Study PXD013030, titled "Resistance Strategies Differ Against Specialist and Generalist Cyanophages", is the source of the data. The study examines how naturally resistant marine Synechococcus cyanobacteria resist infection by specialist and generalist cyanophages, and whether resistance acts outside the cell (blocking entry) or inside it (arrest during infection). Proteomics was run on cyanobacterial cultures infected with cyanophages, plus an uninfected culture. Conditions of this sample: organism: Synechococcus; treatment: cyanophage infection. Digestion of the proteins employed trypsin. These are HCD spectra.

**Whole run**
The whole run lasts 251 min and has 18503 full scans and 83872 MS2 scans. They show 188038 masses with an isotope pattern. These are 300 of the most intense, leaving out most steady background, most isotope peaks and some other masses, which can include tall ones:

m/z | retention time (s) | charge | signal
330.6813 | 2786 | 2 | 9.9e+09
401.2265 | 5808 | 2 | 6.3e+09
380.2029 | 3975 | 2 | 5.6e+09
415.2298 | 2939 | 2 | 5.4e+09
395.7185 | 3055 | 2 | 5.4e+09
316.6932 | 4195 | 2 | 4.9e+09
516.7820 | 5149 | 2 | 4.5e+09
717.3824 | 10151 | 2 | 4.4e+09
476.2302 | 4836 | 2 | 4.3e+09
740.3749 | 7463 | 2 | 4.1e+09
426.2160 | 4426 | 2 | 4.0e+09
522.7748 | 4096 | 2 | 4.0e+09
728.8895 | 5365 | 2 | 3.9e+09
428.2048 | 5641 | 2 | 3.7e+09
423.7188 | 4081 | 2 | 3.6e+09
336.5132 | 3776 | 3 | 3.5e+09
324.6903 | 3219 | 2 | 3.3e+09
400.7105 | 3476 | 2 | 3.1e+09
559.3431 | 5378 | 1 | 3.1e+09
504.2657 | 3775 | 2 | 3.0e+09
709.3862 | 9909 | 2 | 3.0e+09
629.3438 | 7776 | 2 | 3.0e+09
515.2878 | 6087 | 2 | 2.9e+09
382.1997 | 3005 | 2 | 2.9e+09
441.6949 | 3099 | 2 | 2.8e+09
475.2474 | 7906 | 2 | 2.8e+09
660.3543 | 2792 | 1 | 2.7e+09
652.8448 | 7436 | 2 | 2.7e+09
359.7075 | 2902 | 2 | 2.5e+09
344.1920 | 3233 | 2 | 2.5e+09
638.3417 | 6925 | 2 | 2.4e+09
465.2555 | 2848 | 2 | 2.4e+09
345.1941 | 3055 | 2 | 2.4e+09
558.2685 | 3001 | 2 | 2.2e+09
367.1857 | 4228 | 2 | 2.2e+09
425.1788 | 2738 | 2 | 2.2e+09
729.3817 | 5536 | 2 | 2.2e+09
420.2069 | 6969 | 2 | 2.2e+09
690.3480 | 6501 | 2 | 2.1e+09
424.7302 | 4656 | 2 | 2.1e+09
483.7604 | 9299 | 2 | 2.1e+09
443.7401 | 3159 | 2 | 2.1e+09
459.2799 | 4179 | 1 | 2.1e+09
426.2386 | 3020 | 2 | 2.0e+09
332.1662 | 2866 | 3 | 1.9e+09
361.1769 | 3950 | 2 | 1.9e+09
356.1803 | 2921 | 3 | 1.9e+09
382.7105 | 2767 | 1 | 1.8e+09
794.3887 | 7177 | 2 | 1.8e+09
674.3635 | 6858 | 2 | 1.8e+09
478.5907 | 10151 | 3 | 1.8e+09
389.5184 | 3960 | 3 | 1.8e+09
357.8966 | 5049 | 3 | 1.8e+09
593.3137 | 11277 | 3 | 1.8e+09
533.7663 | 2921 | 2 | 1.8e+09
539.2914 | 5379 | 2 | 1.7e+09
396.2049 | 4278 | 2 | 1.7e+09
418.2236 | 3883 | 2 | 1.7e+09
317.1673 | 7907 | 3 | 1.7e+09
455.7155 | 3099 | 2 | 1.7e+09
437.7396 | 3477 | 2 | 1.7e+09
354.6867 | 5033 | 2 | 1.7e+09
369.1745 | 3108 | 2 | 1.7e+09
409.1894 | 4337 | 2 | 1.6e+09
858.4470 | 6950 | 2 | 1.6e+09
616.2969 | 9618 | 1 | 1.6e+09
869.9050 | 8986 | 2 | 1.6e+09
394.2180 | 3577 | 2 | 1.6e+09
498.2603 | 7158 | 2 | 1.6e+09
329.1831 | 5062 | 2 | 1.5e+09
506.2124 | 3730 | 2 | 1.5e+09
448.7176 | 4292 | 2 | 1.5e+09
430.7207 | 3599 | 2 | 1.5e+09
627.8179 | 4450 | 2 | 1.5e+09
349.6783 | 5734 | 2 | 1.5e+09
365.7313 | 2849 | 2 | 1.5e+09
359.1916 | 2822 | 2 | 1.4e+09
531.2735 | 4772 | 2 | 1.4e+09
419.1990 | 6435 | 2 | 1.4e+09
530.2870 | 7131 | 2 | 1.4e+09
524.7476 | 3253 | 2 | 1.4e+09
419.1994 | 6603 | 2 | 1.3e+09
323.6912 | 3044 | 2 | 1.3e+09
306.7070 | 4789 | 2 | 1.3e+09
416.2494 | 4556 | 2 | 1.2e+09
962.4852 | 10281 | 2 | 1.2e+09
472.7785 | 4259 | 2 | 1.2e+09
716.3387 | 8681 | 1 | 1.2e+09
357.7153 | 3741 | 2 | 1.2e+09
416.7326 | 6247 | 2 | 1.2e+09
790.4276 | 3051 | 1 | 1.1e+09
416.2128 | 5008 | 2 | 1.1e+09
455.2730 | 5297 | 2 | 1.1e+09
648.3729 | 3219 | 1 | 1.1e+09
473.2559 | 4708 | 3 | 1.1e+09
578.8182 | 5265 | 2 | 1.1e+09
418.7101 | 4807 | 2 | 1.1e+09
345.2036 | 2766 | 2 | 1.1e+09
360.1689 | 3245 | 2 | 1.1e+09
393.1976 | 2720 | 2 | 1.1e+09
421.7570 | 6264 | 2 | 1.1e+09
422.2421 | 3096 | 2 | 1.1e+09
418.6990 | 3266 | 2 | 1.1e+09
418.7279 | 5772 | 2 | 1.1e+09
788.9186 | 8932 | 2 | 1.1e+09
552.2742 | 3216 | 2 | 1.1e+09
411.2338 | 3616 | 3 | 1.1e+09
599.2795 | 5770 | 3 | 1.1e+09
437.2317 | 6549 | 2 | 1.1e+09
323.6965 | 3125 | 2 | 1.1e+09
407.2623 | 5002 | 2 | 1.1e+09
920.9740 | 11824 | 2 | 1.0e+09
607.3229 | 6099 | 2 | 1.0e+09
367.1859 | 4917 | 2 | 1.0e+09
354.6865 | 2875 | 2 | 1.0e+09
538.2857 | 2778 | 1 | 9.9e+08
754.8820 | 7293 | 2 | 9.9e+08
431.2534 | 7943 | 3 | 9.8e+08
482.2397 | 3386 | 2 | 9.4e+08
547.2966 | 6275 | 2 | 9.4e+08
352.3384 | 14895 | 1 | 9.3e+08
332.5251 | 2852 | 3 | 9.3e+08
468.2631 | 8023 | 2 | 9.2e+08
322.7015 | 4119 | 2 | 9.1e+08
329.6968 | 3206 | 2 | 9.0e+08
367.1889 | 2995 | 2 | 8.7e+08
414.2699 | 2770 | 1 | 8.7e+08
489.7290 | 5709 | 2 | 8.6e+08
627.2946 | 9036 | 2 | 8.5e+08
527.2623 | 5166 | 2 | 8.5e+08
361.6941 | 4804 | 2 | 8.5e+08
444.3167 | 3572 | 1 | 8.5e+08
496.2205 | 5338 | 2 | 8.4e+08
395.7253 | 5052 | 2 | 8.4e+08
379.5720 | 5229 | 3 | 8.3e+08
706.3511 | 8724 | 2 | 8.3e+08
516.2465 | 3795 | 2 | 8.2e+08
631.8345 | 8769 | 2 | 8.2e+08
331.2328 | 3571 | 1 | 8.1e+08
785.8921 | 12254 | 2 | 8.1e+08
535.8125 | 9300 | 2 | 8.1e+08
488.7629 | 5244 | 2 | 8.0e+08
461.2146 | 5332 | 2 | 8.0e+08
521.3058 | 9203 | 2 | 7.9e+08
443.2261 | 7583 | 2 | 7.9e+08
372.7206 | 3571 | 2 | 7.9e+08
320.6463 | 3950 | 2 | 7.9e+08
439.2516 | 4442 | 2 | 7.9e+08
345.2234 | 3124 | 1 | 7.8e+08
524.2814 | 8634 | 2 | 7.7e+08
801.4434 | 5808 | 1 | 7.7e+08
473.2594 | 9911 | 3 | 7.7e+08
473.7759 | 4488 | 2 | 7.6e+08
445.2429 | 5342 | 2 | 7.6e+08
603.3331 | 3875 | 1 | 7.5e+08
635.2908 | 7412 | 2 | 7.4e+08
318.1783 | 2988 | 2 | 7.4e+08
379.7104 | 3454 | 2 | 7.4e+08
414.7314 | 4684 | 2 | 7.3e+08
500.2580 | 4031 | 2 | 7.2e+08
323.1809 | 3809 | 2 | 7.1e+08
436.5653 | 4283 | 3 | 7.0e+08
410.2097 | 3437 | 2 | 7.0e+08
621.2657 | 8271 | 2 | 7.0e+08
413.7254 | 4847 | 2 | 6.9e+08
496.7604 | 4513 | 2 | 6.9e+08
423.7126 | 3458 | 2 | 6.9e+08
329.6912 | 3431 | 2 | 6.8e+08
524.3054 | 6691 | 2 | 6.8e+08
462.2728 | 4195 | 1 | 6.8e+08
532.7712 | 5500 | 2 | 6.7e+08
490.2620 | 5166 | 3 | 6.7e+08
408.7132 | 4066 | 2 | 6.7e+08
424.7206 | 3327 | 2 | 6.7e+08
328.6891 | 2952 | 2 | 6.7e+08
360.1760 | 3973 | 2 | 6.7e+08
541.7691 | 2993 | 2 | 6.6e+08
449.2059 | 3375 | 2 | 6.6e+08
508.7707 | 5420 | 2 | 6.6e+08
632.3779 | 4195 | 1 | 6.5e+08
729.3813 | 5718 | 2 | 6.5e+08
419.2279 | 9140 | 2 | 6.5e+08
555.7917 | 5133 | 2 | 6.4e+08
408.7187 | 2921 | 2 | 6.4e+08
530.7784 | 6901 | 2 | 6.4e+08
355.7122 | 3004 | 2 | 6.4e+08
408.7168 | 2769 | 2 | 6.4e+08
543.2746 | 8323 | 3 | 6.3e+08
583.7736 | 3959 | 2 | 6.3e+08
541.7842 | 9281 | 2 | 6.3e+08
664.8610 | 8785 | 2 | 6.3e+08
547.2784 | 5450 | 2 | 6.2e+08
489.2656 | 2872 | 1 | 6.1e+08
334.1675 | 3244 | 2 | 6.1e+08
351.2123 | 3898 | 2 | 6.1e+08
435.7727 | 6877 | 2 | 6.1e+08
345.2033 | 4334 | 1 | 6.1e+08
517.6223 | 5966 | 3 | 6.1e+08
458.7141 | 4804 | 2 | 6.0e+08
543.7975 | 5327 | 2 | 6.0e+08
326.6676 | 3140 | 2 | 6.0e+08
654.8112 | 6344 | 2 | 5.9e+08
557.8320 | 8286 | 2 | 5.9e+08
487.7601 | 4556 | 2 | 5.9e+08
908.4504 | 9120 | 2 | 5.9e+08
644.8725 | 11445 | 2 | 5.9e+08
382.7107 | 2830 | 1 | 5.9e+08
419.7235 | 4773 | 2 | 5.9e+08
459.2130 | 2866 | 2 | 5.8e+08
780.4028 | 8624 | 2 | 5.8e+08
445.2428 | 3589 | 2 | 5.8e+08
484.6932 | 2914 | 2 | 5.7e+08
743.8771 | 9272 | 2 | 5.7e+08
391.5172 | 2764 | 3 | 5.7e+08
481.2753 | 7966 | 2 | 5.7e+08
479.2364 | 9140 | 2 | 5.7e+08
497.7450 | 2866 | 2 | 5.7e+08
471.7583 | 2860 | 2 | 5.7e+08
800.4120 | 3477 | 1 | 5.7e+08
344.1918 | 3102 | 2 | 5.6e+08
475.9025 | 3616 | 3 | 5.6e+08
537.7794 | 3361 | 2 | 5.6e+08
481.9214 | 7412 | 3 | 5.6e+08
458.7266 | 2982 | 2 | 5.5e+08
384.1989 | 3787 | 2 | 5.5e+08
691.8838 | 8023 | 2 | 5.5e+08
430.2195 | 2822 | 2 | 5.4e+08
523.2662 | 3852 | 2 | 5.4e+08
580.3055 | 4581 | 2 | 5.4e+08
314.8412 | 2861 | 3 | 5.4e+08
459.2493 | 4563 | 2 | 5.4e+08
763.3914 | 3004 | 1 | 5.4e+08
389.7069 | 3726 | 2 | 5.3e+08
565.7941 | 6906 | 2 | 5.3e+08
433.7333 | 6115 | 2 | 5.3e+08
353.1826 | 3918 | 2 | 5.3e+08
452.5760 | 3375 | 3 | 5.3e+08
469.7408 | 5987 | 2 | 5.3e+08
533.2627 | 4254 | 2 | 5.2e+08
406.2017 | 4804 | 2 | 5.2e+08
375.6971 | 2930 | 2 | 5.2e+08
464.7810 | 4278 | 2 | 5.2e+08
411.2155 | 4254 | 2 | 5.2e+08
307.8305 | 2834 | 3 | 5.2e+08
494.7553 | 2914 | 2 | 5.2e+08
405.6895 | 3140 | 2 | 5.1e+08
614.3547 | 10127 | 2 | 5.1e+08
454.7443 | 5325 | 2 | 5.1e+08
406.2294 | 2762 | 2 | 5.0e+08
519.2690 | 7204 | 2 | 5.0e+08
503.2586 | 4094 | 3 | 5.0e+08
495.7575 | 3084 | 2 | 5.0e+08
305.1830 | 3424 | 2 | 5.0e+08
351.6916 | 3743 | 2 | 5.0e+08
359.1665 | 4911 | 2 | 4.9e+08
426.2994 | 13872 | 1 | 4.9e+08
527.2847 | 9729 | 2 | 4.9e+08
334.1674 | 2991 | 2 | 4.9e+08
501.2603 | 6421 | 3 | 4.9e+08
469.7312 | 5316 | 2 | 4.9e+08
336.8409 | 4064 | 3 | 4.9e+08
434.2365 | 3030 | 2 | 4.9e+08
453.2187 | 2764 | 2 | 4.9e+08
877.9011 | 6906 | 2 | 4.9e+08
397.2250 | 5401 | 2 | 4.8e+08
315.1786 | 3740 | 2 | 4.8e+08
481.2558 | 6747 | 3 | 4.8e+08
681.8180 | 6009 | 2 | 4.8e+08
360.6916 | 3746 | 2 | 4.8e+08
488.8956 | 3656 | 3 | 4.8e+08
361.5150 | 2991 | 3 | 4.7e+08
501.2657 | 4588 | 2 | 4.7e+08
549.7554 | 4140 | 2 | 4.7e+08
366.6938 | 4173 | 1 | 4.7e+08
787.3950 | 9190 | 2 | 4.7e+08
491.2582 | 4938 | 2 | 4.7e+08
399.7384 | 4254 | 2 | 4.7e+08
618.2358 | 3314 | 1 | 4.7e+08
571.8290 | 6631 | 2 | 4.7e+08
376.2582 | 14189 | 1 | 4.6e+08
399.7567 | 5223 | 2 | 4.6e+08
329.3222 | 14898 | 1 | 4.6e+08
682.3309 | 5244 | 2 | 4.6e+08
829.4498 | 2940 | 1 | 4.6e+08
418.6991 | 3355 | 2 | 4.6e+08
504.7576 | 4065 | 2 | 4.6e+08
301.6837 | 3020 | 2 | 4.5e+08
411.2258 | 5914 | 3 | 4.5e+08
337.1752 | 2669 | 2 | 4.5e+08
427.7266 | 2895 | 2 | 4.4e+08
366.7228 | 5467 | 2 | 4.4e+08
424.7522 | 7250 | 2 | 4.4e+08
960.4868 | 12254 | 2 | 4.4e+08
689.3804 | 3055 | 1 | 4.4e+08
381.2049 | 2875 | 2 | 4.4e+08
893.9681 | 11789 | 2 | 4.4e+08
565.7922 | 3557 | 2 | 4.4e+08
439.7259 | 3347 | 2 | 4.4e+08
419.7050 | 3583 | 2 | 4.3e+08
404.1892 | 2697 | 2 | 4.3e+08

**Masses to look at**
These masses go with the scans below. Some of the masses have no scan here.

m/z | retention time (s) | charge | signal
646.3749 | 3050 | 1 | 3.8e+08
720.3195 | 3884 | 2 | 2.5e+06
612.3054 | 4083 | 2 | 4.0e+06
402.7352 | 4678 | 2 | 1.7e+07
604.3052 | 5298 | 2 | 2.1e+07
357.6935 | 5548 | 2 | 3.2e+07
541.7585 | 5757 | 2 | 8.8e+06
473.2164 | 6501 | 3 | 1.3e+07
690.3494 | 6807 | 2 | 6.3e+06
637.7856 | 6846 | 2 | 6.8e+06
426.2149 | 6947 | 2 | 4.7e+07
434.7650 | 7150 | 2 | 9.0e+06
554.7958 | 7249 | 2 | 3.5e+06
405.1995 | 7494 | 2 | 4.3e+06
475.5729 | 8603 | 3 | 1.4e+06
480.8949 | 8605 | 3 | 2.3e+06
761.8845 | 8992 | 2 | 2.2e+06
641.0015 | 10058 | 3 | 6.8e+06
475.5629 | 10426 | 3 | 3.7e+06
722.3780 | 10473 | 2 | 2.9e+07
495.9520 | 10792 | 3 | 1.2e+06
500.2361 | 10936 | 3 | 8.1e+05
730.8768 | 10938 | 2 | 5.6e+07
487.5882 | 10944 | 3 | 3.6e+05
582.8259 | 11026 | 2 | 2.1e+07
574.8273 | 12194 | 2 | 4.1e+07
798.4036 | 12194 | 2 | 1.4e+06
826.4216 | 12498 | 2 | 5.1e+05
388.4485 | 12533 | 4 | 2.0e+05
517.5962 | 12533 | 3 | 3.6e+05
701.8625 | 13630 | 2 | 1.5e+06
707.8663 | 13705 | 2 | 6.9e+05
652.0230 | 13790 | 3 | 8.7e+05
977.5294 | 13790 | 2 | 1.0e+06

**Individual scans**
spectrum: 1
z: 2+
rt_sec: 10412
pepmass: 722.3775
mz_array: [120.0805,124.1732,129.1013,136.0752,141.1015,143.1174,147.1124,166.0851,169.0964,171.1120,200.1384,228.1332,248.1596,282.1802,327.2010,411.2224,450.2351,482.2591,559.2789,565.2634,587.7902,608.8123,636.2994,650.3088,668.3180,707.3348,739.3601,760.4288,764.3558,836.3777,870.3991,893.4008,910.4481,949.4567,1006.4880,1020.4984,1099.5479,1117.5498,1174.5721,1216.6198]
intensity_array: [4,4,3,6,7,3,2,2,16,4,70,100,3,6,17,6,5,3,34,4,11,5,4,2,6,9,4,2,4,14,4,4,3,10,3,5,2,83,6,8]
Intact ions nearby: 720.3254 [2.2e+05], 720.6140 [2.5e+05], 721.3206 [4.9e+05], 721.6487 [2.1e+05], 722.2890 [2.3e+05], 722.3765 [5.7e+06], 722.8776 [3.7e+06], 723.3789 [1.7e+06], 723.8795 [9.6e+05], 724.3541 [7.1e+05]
Labelled peaks: no assignments
Top hit: unknown

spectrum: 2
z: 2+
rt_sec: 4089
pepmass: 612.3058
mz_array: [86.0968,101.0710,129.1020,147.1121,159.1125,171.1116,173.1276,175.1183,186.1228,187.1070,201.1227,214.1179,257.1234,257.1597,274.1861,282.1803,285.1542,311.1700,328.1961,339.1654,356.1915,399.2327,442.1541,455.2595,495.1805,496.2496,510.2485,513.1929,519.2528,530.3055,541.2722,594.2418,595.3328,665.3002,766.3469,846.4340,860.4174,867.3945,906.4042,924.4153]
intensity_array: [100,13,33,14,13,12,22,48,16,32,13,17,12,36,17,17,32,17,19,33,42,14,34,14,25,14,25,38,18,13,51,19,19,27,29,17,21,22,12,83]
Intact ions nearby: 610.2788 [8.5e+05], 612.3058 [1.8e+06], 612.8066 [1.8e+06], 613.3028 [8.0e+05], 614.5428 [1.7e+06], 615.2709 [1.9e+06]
Labelled peaks: 175.12 y1; 665.30 y5; 766.35 y6; 867.39 y7; 924.42 y8; 519.25 y9++; 187.11 b2; 860.42 y8-CH4SO; 906.40 y8-H2O; 510.25 y9-H2O++; 282.18 b3-H2O; 159.11 a2; 171.11 int(IG); 173.13 int(SI-CO); 201.12 int(SI); 86.10 immonium L/I; 101.07 immonium Q
Top hit: VSIGTTSQM(ox)QR
P(correct): 99%

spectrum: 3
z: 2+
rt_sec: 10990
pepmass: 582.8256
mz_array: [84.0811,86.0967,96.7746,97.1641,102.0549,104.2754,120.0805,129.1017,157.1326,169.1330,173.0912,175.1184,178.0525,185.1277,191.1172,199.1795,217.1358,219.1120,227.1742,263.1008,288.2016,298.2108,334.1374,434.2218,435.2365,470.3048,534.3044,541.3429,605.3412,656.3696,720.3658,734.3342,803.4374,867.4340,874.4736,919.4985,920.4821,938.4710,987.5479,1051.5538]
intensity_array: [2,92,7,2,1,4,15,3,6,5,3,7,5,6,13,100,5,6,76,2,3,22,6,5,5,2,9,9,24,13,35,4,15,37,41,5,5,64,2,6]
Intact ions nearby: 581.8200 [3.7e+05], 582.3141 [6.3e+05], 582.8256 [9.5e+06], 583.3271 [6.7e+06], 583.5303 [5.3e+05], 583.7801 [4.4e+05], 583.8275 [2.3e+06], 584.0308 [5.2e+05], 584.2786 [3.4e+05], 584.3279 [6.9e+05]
Labelled peaks: 175.12 y1; 288.20 y2; 435.24 y3; 534.30 y4; 605.34 y5; 720.37 y6; 867.43 y7; 434.22 y7++; 938.47 y8; 1051.55 y9; 227.17 b2; 298.21 b3; 470.30 y4-CH4SO; 541.34 y5-CH4SO; 656.37 y6-CH4SO; 803.44 y7-CH4SO; 874.47 y8-CH4SO; 199.18 a2; 157.13 int(LA-CO); 185.13 int(LA); 191.12 int(AF-CO); 219.11 int(AF); 263.10 int(FD); 334.14 int(AFD); 86.10 immonium L/I; 120.08 immonium F
Top hit: LLAFDAVM(ox)LR
P(correct): 99%

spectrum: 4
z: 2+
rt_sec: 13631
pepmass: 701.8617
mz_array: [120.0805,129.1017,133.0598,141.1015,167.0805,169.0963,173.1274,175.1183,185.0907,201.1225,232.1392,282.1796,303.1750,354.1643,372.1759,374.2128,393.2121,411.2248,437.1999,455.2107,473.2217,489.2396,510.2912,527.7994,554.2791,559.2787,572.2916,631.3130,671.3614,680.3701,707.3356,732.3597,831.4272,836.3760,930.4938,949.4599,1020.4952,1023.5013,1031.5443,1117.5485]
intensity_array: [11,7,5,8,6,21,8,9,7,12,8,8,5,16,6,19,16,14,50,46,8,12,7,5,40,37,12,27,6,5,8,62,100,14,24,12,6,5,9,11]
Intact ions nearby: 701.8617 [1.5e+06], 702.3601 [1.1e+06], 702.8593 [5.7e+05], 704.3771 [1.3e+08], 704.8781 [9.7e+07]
Labelled peaks: no assignments
Top hit: not identified

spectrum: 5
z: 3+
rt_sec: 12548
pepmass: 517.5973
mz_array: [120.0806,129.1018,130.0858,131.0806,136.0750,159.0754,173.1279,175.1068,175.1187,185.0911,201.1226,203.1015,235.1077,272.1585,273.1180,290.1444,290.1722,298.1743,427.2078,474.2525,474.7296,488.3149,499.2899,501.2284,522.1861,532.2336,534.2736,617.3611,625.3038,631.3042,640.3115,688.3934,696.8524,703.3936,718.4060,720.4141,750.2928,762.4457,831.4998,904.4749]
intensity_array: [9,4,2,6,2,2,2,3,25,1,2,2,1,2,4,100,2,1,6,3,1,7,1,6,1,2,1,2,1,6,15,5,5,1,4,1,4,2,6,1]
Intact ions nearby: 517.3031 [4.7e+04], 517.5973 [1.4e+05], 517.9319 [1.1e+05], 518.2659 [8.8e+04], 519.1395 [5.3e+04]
Labelled peaks: 175.12 y1; 488.31 y4; 617.36 y5; 688.39 y6; 534.27 y9++; 640.31 y11++; 427.21 y11+++; 696.85 y12++; 159.08 b2; 272.16 b3; 750.29 b7; 631.30 y11-H2O++; 131.08 a2
Top hit: SALPDEVLAESLIR plus a potassium ion in place of a proton (+37.956 Da), site not determined
P(correct): 90%

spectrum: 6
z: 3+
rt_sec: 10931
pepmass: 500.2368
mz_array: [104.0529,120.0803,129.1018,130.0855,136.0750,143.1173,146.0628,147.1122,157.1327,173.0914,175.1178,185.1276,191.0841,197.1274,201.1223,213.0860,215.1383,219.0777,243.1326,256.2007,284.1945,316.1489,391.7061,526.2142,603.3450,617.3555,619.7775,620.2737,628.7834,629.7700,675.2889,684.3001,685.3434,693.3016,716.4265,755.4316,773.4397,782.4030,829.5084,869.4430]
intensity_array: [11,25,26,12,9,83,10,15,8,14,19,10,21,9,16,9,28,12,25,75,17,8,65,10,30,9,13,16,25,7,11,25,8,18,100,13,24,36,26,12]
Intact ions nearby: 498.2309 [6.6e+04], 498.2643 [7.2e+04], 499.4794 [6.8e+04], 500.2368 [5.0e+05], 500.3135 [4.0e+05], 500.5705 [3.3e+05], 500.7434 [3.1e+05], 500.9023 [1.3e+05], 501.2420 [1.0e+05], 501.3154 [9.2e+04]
Labelled peaks: 147.11 y1; 628.78 y11++; 693.30 y12++; 243.13 b2; 129.10 y1-H2O; 130.09 y1-NH3; 619.78 y11-H2O++; 620.27 y11-NH3++; 684.30 y12-H2O++; 215.14 a2
Top hit: LEIQDIADDISTK and a calcium ion in place of two protons (+37.947 Da), position not fixed by the fragments
P(correct): 30%

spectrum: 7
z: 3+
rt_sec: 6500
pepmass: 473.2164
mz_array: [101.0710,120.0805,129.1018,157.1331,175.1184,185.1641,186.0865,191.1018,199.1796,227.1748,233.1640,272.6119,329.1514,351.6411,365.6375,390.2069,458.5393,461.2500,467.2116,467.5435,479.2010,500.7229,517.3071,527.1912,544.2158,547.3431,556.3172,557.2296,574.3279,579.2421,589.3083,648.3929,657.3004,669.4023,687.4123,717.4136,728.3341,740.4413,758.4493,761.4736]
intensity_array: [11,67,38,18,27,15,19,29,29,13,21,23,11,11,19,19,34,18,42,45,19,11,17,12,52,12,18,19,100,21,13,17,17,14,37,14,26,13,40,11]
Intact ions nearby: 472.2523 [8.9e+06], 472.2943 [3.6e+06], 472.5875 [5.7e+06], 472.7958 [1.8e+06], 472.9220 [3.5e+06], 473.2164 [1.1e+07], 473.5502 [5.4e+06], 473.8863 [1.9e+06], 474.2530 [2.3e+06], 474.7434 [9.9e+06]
Labelled peaks: 175.12 y1; 390.21 y4; 461.25 y5; 589.31 y6; 579.24 y11++; 233.16 a2; 467.21 precursor-H2O+++; 467.54 precursor-NH3+++; 101.07 immonium Q; 120.08 immonium F
Top hit: FLSNTEVQAASGR + a calcium ion in place of two protons (+37.947 Da) (site open)
P(correct): 40%

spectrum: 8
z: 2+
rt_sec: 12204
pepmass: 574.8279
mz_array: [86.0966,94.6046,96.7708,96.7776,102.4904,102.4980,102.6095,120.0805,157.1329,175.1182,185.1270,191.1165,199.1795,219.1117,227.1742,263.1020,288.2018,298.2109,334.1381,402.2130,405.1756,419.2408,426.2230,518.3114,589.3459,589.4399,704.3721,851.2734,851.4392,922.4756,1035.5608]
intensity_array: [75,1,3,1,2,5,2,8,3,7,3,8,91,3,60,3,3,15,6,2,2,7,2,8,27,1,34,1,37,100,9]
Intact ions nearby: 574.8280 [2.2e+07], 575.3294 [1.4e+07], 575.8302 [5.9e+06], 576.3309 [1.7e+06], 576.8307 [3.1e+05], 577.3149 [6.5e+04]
Compared with scan 3, the neutral mass is about 16.00 Da lighter. Shared peaks include that scan's b2, b3, y1 and y2. Moved by the same mass: that scan's y3 to 419.24, y4 to 518.31, y5 to 589.35, y6 to 704.37, y7 to 851.44.
Labelled peaks: 175.12 y1; 288.20 y2; 419.24 y3; 518.31 y4; 589.35 y5; 704.37 y6; 851.44 y7; 426.22 y7++; 922.48 y8; 1035.56 y9; 227.17 b2; 298.21 b3; 402.21 y3-NH3; 199.18 a2; 157.13 int(LA-CO); 185.13 int(LA); 191.12 int(AF-CO); 219.11 int(AF); 263.10 int(FD); 334.14 int(AFD); 405.18 int(AFDA); 86.10 immonium L/I; 120.08 immonium F
Top hit: LLAFDAVMLR
P(correct): 99%

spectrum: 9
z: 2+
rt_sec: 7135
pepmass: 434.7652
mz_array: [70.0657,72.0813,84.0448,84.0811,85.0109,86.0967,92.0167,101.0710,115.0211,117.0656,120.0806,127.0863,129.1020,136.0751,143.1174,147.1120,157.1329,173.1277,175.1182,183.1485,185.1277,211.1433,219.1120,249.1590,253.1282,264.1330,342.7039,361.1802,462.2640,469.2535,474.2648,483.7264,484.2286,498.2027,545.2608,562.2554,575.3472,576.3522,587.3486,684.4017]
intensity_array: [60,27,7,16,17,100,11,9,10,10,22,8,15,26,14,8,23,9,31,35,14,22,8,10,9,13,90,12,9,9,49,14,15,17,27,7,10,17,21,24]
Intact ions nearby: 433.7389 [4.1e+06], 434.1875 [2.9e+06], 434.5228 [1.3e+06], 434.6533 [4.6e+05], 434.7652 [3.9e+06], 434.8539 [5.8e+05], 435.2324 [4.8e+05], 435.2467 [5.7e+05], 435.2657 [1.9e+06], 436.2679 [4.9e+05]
Labelled peaks: 175.12 y1; 361.18 y3; 474.26 y4; 587.35 y5; 684.40 y6; 342.70 y6++; 185.13 b2; 157.13 a2; 183.15 int(PL-CO); 211.14 int(PL); 70.07 immonium P; 86.10 immonium L/I
Top hit: LAPLLADR
P(correct): 99%

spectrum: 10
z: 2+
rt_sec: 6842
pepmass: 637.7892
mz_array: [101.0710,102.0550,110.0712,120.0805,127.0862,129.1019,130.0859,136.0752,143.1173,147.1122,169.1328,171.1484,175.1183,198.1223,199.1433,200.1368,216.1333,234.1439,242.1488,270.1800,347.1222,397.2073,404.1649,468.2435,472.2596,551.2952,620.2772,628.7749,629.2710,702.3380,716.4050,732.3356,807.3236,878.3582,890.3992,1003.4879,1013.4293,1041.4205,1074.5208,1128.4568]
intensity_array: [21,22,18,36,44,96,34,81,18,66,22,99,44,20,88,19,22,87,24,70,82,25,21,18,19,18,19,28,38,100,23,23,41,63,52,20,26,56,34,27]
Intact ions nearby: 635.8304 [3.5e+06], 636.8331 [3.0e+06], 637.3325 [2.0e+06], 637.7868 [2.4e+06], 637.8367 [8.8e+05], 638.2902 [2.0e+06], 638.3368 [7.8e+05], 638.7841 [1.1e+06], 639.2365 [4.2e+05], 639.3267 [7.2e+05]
Labelled peaks: no assignments
Top hit: no peptide assigned

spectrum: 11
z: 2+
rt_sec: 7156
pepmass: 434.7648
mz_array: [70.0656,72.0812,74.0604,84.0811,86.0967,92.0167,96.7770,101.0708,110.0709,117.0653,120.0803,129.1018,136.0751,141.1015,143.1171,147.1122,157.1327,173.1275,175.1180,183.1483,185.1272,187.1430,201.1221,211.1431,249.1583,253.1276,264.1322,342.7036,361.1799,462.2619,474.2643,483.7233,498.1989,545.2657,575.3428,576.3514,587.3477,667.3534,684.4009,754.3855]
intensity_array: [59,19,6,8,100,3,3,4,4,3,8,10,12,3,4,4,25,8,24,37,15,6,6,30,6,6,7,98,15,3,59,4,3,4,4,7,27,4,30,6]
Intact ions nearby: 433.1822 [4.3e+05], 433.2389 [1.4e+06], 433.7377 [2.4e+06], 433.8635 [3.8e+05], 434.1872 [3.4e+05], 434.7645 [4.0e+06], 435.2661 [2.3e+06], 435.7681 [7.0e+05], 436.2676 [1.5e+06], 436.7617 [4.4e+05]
The same precursor as scan 9 and at about the same time. Recurring here: that scan's b2, y1, y3, y4, y5, y6 and y6++.
Labelled peaks: 175.12 y1; 361.18 y3; 474.26 y4; 587.35 y5; 684.40 y6; 342.70 y6++; 185.13 b2; 157.13 a2; 183.15 int(PL-CO); 211.14 int(PL); 70.07 immonium P; 86.10 immonium L/I
Top hit: LAPLLADR
P(correct): 99%

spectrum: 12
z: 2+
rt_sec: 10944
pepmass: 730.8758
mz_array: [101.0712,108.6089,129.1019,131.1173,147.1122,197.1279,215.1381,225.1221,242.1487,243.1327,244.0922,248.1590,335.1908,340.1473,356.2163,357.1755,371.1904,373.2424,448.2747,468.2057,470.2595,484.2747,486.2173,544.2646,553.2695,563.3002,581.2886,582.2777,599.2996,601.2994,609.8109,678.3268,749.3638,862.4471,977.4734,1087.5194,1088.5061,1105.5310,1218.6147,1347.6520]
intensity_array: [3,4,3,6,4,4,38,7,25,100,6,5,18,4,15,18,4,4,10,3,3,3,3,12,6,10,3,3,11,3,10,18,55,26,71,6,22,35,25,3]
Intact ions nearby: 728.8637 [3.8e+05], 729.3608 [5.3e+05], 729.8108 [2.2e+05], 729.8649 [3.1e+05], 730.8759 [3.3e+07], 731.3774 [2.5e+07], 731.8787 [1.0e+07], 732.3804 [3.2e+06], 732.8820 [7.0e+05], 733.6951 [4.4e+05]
Labelled peaks: 147.11 y1; 248.16 y2; 335.19 y3; 448.27 y4; 563.30 y5; 678.33 y6; 749.36 y7; 862.45 y8; 977.47 y9; 1105.53 y10; 553.27 y10++; 1218.61 y11; 609.81 y11++; 1347.65 y12; 243.13 b2; 356.22 b3; 484.27 b4; 599.30 b5; 129.10 y1-H2O; 1087.52 y10-H2O; 1088.51 y10-NH3; 544.26 y10-H2O++; 601.30 y11-NH3++; 225.12 b2-H2O; 581.29 b5-H2O; 582.28 b5-NH3; 215.14 a2; 242.15 int(IQ); 244.09 int(QD); 357.18 int(IQD); 371.19 int(EIQ); 470.26 int(IQDI); 486.22 int(EIQD); 101.07 immonium Q
Top hit: LEIQDIADDISTK
P(correct): 99%

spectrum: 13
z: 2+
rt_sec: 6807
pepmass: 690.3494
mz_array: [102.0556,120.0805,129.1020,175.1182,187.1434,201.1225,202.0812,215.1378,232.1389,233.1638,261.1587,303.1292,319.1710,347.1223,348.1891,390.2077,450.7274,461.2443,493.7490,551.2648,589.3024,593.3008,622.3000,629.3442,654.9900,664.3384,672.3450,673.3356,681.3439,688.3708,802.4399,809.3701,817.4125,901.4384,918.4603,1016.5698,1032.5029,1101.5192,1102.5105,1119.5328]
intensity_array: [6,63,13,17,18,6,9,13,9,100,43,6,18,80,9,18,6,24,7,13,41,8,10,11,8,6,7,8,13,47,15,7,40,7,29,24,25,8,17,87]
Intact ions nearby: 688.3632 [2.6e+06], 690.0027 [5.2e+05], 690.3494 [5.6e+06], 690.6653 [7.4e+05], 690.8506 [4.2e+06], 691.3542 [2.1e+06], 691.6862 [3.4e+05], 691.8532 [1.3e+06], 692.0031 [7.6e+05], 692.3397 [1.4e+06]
Labelled peaks: 175.12 y1; 232.14 y2; 319.17 y3; 390.21 y4; 461.24 y5; 589.30 y6; 688.37 y7; 817.41 y8; 918.46 y9; 1032.50 y10; 1119.53 y11; 261.16 b2; 348.19 b3; 450.73 y9-H2O++; 1101.52 y11-H2O; 1102.51 y11-NH3; 551.26 y11-H2O++; 901.44 b8-H2O; 233.16 a2; 681.34 precursor-H2O++; 201.12 int(LS); 202.08 int(SN); 303.13 int(SNT); 102.06 immonium E; 120.08 immonium F
Top hit: FLSNTEVQAASGR
P(correct): 99%

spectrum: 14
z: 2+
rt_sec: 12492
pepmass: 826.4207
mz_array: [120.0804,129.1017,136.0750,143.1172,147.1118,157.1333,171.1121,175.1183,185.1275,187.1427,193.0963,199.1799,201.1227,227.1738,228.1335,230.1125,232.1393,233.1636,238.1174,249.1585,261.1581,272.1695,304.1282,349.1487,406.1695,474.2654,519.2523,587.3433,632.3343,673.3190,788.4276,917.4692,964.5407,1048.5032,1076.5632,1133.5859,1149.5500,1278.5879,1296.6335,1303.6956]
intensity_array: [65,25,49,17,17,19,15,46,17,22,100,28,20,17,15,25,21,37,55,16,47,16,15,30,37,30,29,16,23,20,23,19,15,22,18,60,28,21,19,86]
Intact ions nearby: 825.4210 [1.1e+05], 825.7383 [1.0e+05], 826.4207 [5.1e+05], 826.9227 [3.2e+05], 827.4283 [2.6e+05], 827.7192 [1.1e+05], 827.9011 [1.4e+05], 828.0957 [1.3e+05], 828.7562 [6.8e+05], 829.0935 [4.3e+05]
Labelled peaks: 175.12 y1; 232.14 y2; 474.27 y4; 587.34 y5; 1076.56 y9; 1133.59 y10; 1303.70 y12; 349.15 b2; 406.17 b3; 519.25 b4; 193.10 a1; 143.12 int(GL-CO); 171.11 int(GL); 199.18 int(LI-CO); 227.17 int(LI); 228.13 int(GLG); 233.16 int(FL-CO); 261.16 int(FL); 120.08 immonium F; 136.08 immonium Y
Top hit: (cam)-YQGLGNDFLILEGR
P(correct): 75%

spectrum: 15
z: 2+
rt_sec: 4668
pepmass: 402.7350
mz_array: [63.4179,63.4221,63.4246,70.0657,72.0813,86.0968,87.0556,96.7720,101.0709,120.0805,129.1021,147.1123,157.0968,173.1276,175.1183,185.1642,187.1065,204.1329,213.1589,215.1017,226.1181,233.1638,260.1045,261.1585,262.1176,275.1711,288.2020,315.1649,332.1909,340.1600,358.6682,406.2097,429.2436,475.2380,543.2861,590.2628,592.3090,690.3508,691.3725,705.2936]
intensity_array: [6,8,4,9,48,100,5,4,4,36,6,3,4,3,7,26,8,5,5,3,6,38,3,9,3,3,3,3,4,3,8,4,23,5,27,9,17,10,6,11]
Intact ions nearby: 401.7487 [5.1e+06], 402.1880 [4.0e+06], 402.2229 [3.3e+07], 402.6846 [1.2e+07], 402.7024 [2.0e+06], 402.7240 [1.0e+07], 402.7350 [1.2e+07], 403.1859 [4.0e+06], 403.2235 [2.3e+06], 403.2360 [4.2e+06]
Labelled peaks: 147.11 y1; 204.13 y2; 332.19 y4; 592.31 y6; 691.37 y7; 213.16 b2; 129.10 y1-H2O; 187.11 y2-NH3; 315.16 y4-NH3; 185.16 a2; 72.08 immonium V; 86.10 immonium L/I
Top hit: IVIM(ox)AGGK
P(correct): 90%

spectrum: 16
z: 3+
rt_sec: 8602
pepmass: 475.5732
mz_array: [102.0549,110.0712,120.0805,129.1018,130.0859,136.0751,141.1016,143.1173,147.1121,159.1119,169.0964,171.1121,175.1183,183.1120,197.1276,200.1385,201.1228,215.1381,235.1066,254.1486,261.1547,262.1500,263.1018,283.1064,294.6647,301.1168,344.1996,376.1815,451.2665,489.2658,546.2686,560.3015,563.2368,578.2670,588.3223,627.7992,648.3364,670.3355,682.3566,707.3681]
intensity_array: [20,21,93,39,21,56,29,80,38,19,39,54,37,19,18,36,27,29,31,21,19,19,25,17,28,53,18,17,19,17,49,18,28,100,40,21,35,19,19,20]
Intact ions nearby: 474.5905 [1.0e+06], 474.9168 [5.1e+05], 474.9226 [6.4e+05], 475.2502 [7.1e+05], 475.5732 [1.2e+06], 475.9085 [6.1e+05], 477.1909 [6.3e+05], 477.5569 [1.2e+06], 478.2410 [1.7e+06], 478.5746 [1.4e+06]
Labelled peaks: 147.11 y1; 578.27 y11++; 627.80 y12++; 171.11 b2; 129.10 y1-H2O; 130.09 y1-NH3; 546.27 y11-CH4SO++; 143.12 a2
Top hit: GLVPAIEAADAM(ox)TK with a sodium ion in place of a proton (+21.982 Da) (unlocalised)
P(correct): 25%

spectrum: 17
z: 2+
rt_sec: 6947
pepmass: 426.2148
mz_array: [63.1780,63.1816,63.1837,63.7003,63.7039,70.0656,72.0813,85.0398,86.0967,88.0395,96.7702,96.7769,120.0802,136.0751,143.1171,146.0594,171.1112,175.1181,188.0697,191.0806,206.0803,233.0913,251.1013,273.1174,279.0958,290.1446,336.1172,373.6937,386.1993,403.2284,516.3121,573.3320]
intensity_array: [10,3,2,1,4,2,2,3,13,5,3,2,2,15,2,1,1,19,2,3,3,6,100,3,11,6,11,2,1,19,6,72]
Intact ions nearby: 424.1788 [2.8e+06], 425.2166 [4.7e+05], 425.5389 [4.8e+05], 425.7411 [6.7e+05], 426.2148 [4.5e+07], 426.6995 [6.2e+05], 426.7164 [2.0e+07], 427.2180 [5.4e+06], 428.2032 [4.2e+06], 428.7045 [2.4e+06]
Labelled peaks: 175.12 y1; 290.14 y2; 403.23 y3; 516.31 y4; 573.33 y5; 279.10 b2; 336.12 b3; 273.12 y2-NH3; 386.20 y3-NH3; 88.04 a1; 251.10 a2; 143.12 int(GL-CO); 171.11 int(GL); 86.10 immonium L/I; 136.08 immonium Y
Top hit: DYGLIDR
P(correct): 99%

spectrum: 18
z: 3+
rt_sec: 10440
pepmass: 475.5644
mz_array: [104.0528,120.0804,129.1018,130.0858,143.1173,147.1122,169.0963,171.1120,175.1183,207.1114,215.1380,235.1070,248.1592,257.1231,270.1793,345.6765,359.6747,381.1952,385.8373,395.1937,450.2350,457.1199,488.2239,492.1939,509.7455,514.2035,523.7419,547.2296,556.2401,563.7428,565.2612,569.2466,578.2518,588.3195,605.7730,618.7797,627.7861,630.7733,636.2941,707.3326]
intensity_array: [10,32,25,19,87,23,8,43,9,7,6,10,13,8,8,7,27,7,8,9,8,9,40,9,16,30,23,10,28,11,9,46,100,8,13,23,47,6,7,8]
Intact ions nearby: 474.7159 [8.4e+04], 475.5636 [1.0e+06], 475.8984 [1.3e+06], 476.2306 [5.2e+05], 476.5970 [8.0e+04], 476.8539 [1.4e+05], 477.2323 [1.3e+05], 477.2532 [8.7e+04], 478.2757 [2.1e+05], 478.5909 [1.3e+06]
Labelled peaks: 147.11 y1; 248.16 y2; 450.24 y4; 565.26 y5; 636.29 y6; 707.33 y7; 578.25 y11++; 385.84 y11+++; 627.79 y12++; 171.11 b2; 270.18 b3; 129.10 y1-H2O; 130.09 y1-NH3; 569.25 y11-H2O++; 618.78 y12-H2O++; 143.12 a2; 169.10 int(PA); 104.05 immonium M
Top hit: GLVPAIEAADAMTK plus a potassium ion in place of a proton (+37.956 Da), site not determined
P(correct): 90%

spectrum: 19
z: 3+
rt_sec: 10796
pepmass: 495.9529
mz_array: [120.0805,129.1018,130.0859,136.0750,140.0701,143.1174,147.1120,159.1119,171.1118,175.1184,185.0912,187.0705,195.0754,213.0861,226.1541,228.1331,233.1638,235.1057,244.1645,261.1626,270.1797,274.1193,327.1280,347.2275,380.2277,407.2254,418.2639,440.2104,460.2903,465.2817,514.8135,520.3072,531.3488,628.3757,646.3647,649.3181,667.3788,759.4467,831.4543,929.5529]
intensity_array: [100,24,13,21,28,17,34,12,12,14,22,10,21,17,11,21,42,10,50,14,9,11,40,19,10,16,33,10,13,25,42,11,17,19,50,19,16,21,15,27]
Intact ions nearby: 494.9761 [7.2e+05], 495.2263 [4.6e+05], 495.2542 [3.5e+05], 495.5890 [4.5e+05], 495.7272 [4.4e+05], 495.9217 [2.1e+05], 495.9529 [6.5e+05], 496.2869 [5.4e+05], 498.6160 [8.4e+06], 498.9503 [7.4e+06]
Labelled peaks: 147.11 y1; 460.29 y3; 646.36 y4; 759.45 y5; 380.23 y5++; 929.55 y7; 465.28 y7++; 514.81 y8++; 628.38 y11++; 129.10 y1-H2O; 130.09 y1-NH3; 213.09 b2-H2O; 327.13 b4-H2O; 440.21 b5-H2O; 228.13 int(GGL); 270.18 int(GLV)
Top hit: ETGGLVGLIWK(cam)QK
P(correct): 75%

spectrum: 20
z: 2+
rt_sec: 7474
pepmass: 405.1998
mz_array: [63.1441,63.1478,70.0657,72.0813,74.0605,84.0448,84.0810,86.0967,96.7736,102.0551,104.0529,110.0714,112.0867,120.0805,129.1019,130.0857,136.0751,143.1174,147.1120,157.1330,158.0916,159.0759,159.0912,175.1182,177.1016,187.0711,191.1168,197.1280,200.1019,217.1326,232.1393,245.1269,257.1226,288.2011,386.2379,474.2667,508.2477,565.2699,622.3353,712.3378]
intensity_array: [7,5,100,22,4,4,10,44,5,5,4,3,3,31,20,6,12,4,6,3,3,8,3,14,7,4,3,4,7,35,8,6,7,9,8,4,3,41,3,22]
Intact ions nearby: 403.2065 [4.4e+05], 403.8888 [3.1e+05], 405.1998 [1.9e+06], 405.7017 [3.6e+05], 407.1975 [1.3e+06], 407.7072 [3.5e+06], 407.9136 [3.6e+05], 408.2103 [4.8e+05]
Labelled peaks: 175.12 y1; 232.14 y2; 508.25 y4; 565.27 y5; 712.34 y6; 245.13 b2; 158.09 y1-NH3; 217.13 a2; 159.08 int(EG-CO); 187.07 int(EG); 70.07 immonium P; 84.04 immonium E-H2O; 102.06 immonium E; 112.09 immonium R-NH3; 120.08 immonium F
Top hit: PFGFEGR
P(correct): 98%

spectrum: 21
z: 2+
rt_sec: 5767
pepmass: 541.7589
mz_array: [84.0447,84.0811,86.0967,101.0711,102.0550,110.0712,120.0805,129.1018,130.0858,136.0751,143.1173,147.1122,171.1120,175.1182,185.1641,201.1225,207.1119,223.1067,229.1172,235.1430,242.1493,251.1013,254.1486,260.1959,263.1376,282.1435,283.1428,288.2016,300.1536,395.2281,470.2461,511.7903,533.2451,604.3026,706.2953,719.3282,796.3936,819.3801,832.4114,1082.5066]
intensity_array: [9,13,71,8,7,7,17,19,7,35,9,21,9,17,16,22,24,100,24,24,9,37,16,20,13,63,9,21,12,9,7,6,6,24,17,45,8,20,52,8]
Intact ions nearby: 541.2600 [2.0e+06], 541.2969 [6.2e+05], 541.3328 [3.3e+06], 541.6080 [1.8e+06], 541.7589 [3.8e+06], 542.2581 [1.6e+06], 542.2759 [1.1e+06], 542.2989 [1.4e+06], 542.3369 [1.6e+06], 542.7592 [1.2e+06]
Labelled peaks: 175.12 y1; 470.25 y4; 283.14 b3; 533.25 precursor-NH3++; 84.04 immonium Q-NH3; 86.10 immonium L/I; 101.07 immonium Q; 110.07 immonium H
Top hit: PGQC(cam)GIGHTR
P(correct): 40%

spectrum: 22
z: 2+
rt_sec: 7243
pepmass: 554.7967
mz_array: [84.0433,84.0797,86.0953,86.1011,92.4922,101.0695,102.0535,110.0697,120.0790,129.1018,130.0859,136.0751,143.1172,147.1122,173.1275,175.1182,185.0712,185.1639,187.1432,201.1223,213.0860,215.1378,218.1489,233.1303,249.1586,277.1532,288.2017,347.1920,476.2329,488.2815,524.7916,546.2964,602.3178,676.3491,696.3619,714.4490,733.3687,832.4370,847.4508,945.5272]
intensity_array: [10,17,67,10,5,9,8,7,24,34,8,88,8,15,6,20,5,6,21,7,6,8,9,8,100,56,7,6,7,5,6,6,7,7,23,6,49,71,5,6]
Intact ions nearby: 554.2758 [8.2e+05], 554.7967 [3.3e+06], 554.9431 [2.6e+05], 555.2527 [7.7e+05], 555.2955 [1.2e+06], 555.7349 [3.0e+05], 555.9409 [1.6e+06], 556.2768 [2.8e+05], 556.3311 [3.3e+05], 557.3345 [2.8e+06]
Labelled peaks: 147.11 y1; 218.15 y2; 347.19 y3; 476.23 y4; 676.35 y6; 733.37 y7; 832.44 y8; 945.53 y9; 277.15 b2; 129.10 y1-H2O; 130.09 y1-NH3; 201.12 y2-NH3; 249.16 a2; 84.04 immonium E-H2O; 84.08 immonium K-NH3; 86.10 immonium L/I; 102.05 immonium E; 136.08 immonium Y
Top hit: YLVGSIEEAK
P(correct): 99%

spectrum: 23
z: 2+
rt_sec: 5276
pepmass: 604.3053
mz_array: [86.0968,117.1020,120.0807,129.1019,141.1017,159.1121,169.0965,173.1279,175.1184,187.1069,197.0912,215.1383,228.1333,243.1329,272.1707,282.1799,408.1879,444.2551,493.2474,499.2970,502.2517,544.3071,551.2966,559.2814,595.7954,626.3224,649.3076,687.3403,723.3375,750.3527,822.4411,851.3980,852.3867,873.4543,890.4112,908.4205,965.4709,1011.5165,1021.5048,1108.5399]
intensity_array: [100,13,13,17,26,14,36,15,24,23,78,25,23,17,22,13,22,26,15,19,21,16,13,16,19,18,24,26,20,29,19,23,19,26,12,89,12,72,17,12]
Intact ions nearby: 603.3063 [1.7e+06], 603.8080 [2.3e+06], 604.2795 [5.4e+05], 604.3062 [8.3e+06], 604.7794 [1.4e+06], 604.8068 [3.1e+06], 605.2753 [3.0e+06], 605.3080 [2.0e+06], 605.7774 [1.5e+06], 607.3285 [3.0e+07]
Against scan 2, this peptide measures about 16.00 Da lighter. The peaks in common include scan 2's b2 and y1. Shifted by that mass: that scan's y5 to 649.31, y6 to 750.35, y7 to 851.40, y8 to 908.42.
Labelled peaks: 175.12 y1; 649.31 y5; 750.35 y6; 851.40 y7; 908.42 y8; 1021.50 y9; 1108.54 y10; 187.11 b2; 890.41 y8-H2O; 502.25 y9-H2O++; 169.10 b2-H2O; 282.18 b3-H2O; 159.11 a2; 595.80 precursor-NH3++; 86.10 immonium L/I
Top hit: VSIGTTSQMQR
P(correct): 99%

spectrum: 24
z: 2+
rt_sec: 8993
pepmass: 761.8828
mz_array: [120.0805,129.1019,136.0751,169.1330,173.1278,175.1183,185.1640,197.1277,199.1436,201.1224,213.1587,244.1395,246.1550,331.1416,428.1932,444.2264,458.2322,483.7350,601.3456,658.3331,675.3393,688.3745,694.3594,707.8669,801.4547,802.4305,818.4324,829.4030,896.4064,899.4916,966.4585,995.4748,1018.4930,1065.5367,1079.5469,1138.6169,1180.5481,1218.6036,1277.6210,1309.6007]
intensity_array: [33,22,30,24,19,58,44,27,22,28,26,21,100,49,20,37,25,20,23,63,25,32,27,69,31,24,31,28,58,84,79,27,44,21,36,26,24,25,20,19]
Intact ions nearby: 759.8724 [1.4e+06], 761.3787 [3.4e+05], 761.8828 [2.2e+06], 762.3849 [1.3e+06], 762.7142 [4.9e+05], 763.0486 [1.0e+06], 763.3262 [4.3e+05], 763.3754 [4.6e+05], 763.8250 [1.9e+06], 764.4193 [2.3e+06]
Labelled peaks: 175.12 y1; 246.16 y2; 458.23 y4; 829.40 y7; 966.46 y8; 483.74 y8++; 1079.55 y9; 331.14 b3; 444.23 b4; 694.36 b6; 1065.54 b9; 1277.62 b11
Top hit: AMQLIHELEPDAR
P(correct): 99%

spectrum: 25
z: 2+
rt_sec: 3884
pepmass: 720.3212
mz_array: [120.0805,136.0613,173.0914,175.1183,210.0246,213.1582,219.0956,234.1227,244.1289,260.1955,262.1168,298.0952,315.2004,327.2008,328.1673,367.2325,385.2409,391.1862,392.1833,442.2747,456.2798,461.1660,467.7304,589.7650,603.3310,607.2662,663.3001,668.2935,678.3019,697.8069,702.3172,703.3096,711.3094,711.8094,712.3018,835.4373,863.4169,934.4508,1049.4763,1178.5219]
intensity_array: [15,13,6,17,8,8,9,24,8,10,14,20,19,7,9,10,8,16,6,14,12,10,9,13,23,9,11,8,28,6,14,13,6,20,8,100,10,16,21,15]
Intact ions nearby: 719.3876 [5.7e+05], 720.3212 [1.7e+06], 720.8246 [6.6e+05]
Labelled peaks: 175.12 y1; 391.19 y3; 607.27 y5; 678.30 y6; 863.42 y7; 934.45 y8; 467.73 y8++; 1049.48 y9; 1178.52 y10; 589.77 y10++; 663.30 y11++; 262.12 b2; 234.12 a2; 711.31 precursor-H2O++; 711.81 precursor-NH3++; 173.09 int(AT); 120.08 immonium F
Top hit: NFEDAK(cam)ATDSER
P(correct): 90%

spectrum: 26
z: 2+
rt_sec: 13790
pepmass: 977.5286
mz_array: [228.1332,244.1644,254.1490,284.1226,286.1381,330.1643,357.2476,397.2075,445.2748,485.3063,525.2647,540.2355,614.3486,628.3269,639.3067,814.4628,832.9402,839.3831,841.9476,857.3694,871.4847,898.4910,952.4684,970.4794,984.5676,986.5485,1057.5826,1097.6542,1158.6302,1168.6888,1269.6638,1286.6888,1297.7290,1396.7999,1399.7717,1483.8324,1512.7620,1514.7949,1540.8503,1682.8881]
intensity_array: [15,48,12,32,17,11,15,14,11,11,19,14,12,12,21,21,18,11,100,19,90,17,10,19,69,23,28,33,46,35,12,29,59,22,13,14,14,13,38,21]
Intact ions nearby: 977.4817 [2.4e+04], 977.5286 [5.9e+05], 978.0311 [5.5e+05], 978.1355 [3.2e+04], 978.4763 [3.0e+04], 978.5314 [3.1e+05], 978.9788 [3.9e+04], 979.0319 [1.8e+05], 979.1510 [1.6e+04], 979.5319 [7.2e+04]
Labelled peaks: 244.16 y2; 357.25 y3; 485.31 y4; 614.35 y5; 814.46 y7; 871.48 y8; 984.57 y9; 1097.65 y10; 1168.69 y11; 1297.73 y12; 1396.80 y13; 1483.83 y14; 1540.85 y15; 286.14 b3; 970.48 b10; 540.24 b6-H2O; 639.31 b7-H2O; 839.38 b9-H2O; 952.47 b10-H2O; 228.13 int(VQ); 330.16 int(SLE)
Top hit: ADVQGSVEAILGSLEQLPK
P(correct): 99%

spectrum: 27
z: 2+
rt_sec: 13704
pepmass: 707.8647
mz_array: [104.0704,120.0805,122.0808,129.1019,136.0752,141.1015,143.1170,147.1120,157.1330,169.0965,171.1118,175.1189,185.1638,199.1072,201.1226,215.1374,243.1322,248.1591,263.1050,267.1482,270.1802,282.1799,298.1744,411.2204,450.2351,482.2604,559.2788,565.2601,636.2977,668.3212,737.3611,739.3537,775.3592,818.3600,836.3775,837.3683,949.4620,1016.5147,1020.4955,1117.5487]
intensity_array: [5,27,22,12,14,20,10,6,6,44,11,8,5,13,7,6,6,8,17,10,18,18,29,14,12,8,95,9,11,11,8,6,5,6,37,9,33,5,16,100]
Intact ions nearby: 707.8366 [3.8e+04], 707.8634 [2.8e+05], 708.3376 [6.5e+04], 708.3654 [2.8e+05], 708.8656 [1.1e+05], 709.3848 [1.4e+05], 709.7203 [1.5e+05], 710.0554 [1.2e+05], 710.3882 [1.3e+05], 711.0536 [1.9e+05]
Compared with scan 18, this peptide measures about 9.96 Da lighter. Recurring here: scan 18's y1, y2, y4, y5 and y6.
Labelled peaks: 147.11 y1; 248.16 y2; 450.24 y4; 565.26 y5; 636.30 y6; 836.38 y8; 949.46 y9; 1020.50 y10; 1117.55 y11; 559.28 y11++; 199.11 b2; 298.17 b3; 129.10 y1-H2O; 818.36 y8-H2O; 171.11 a2; 270.18 a3; 141.10 int(PA-CO); 169.10 int(PA); 215.14 int(IE-CO); 243.13 int(IE); 282.18 int(PAI); 411.22 int(PAIE); 482.26 int(PAIEA)
Top hit: (fo)-GLVPAIEAADAMTK
P(correct): 80%

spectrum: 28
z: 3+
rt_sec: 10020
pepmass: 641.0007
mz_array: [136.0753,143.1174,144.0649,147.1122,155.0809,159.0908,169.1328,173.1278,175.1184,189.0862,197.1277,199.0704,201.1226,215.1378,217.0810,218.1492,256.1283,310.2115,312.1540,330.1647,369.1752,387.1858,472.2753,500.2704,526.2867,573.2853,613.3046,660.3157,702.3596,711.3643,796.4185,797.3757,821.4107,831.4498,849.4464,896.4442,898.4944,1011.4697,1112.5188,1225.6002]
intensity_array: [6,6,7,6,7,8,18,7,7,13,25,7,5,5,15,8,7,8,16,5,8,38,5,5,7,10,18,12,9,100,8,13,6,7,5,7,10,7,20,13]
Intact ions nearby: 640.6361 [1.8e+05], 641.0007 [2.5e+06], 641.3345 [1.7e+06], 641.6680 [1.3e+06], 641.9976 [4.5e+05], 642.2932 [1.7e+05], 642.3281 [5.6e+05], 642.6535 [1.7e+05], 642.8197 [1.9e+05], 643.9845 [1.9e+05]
Labelled peaks: 147.11 y1; 218.15 y2; 573.29 y5; 660.32 y6; 797.38 y7; 896.44 y8; 1011.47 y9; 1112.52 y10; 1225.60 y11; 613.30 y11++; 711.36 y13++; 796.42 y15++; 217.08 b2; 330.16 b3; 387.19 b4; 500.27 b5; 201.12 y2-NH3; 702.36 y13-H2O++; 199.07 b2-H2O; 312.15 b3-H2O; 369.18 b4-H2O; 189.09 a2; 472.28 a5; 169.13 int(PV-CO); 197.13 int(PV); 215.14 int(TL); 310.21 int(IPV); 526.29 int(PVITD)
Top hit: DTLGIPVITDVHSPEEAK
P(correct): 99%

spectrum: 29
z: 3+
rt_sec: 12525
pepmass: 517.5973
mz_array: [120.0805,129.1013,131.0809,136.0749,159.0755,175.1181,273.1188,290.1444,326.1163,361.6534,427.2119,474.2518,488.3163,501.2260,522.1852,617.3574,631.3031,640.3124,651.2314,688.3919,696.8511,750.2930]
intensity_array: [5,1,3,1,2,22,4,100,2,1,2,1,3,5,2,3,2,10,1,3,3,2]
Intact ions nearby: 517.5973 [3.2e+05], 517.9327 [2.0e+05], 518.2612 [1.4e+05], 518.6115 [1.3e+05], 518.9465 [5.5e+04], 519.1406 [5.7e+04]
Same precursor as scan 5 and at about the same time. A modification may sit on another residue here, which would move the fragments between the two sites. The peaks in common include that scan's b7, y1, y4, y5, y6, y11++, y11+++ and y12++.
Labelled peaks: 175.12 y1; 488.32 y4; 617.36 y5; 688.39 y6; 640.31 y11++; 427.21 y11+++; 696.85 y12++; 159.08 b2; 522.19 b5; 651.23 b6; 750.29 b7; 631.30 y11-H2O++; 131.08 a2
Top hit: SALPDEVLAESLIR with a calcium ion in place of two protons (+37.947 Da) (unlocalised)
P(correct): 90%

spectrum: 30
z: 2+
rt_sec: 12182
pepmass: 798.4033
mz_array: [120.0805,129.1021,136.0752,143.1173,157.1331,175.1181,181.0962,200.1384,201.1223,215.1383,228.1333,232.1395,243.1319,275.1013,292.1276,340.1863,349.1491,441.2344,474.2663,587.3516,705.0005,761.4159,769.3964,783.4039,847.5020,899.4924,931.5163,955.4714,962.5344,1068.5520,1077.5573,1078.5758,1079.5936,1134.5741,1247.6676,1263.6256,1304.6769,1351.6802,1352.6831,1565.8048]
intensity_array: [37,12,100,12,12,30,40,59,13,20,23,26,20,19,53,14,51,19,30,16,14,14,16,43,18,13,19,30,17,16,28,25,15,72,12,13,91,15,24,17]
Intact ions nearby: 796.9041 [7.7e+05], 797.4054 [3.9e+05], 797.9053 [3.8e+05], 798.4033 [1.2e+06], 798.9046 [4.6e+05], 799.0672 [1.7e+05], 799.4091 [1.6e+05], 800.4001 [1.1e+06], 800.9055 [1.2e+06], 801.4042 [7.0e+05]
Labelled peaks: 175.12 y1; 232.14 y2; 474.27 y4; 587.35 y5; 847.50 y7; 962.53 y8; 1077.56 y9; 1134.57 y10; 1247.67 y11; 1304.68 y12; 292.13 b2; 349.15 b3; 275.10 b2-NH3; 215.14 int(LE-CO); 228.13 int(GLG); 243.13 int(LE); 120.08 immonium F; 136.08 immonium Y
Top hit: YQGLGN(deam)DFLILEGR
P(correct): 99%

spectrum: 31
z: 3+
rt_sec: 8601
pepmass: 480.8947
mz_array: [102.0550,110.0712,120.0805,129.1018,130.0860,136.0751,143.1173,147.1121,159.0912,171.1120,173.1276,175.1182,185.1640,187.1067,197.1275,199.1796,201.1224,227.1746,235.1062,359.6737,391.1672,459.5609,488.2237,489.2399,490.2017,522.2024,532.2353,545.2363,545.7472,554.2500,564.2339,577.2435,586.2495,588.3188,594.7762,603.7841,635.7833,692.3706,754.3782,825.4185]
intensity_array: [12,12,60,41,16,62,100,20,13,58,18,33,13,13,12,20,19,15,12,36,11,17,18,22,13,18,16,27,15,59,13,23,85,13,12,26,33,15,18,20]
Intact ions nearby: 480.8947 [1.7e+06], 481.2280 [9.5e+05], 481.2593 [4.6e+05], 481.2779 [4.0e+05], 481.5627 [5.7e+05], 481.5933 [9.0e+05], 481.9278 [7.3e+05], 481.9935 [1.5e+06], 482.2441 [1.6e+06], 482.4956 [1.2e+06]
Labelled peaks: 147.11 y1; 586.25 y11++; 635.78 y12++; 171.11 b2; 129.10 y1-H2O; 130.09 y1-NH3; 564.23 y5-NH3; 554.25 y11-CH4SO++; 577.24 y11-H2O++; 603.78 y12-CH4SO++; 143.12 a2; 459.56 precursor-CH4SO+++
Top hit: GLVPAIEAADAM(ox)TK with a calcium ion in place of two protons (+37.947 Da) (unlocalised)
P(correct): 35%

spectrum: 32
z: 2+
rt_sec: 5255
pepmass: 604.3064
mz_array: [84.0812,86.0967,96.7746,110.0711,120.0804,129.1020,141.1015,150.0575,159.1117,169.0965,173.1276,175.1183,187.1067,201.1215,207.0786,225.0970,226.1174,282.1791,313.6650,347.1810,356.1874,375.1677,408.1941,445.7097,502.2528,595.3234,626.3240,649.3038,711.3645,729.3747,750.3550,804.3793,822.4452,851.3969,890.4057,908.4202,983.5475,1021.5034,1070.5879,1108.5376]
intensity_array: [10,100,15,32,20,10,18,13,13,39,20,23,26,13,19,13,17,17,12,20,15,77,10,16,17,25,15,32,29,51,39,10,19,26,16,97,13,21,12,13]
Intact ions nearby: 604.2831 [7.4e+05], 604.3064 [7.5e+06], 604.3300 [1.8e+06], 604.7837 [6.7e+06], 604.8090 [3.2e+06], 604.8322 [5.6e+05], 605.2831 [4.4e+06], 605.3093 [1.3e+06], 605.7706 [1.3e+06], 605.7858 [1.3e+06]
The same precursor as scan 23 and at about the same time. The peaks in common include that scan's b2, y1, y5, y6, y7, y8, y9 and y10.
Labelled peaks: 175.12 y1; 649.30 y5; 750.36 y6; 851.40 y7; 908.42 y8; 1021.50 y9; 1108.54 y10; 187.11 b2; 890.41 y8-H2O; 445.71 y8-H2O++; 502.25 y9-H2O++; 169.10 b2-H2O; 282.18 b3-H2O; 159.11 a2; 173.13 int(SI-CO); 201.12 int(SI); 86.10 immonium L/I
Top hit: VSIGTTSQMQR
P(correct): 99%

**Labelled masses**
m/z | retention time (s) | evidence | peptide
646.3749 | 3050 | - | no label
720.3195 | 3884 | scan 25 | NFEDAK(cam)ATDSER
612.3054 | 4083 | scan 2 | VSIGTTSQM(ox)QR
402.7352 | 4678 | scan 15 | IVIM(ox)AGGK
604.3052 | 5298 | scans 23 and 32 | VSIGTTSQMQR
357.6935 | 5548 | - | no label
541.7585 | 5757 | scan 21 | PGQC(cam)GIGHTR (only a guess)
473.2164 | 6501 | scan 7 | FLSNTEVQAASGR with a calcium ion in place of two protons (+37.947 Da) (unlocalised) (only a guess)
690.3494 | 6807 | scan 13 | FLSNTEVQAASGR
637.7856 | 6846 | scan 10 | no label
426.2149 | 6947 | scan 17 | DYGLIDR
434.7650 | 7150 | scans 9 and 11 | LAPLLADR
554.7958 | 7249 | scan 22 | YLVGSIEEAK
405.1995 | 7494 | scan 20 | PFGFEGR
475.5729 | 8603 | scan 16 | GLVPAIEAADAM(ox)TK with a sodium ion in place of a proton (+21.982 Da) (unlocalised) (only a guess)
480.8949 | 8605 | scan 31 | GLVPAIEAADAM(ox)TK plus a calcium ion in place of two protons (+37.947 Da), site not determined (only a guess)
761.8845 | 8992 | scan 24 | AMQLIHELEPDAR
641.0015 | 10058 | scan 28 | DTLGIPVITDVHSPEEAK
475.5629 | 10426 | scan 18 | GLVPAIEAADAMTK + a potassium ion in place of a proton (+37.956 Da) (site open)
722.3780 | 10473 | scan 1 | no label
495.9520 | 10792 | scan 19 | ETGGLVGLIWK(cam)QK (uncertain)
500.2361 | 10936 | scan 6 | LEIQDIADDISTK + a calcium ion in place of two protons (+37.947 Da) (site open) (only a guess)
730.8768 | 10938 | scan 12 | LEIQDIADDISTK
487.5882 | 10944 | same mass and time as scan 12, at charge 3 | LEIQDIADDISTK
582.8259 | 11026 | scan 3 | LLAFDAVM(ox)LR
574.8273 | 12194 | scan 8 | LLAFDAVMLR
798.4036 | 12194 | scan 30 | YQGLGN(deam)DFLILEGR
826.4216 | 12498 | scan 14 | (cam)-YQGLGNDFLILEGR (uncertain)
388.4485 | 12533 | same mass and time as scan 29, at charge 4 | SALPDEVLAESLIR + a calcium ion in place of two protons (+37.947 Da) (site open)
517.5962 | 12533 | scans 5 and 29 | SALPDEVLAESLIR and a calcium ion in place of two protons (+37.947 Da), position not fixed by the fragments
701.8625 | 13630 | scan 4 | no label
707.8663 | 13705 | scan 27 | (fo)-GLVPAIEAADAMTK (uncertain)
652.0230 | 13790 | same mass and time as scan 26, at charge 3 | ADVQGSVEAILGSLEQLPK
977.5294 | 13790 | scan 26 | ADVQGSVEAILGSLEQLPK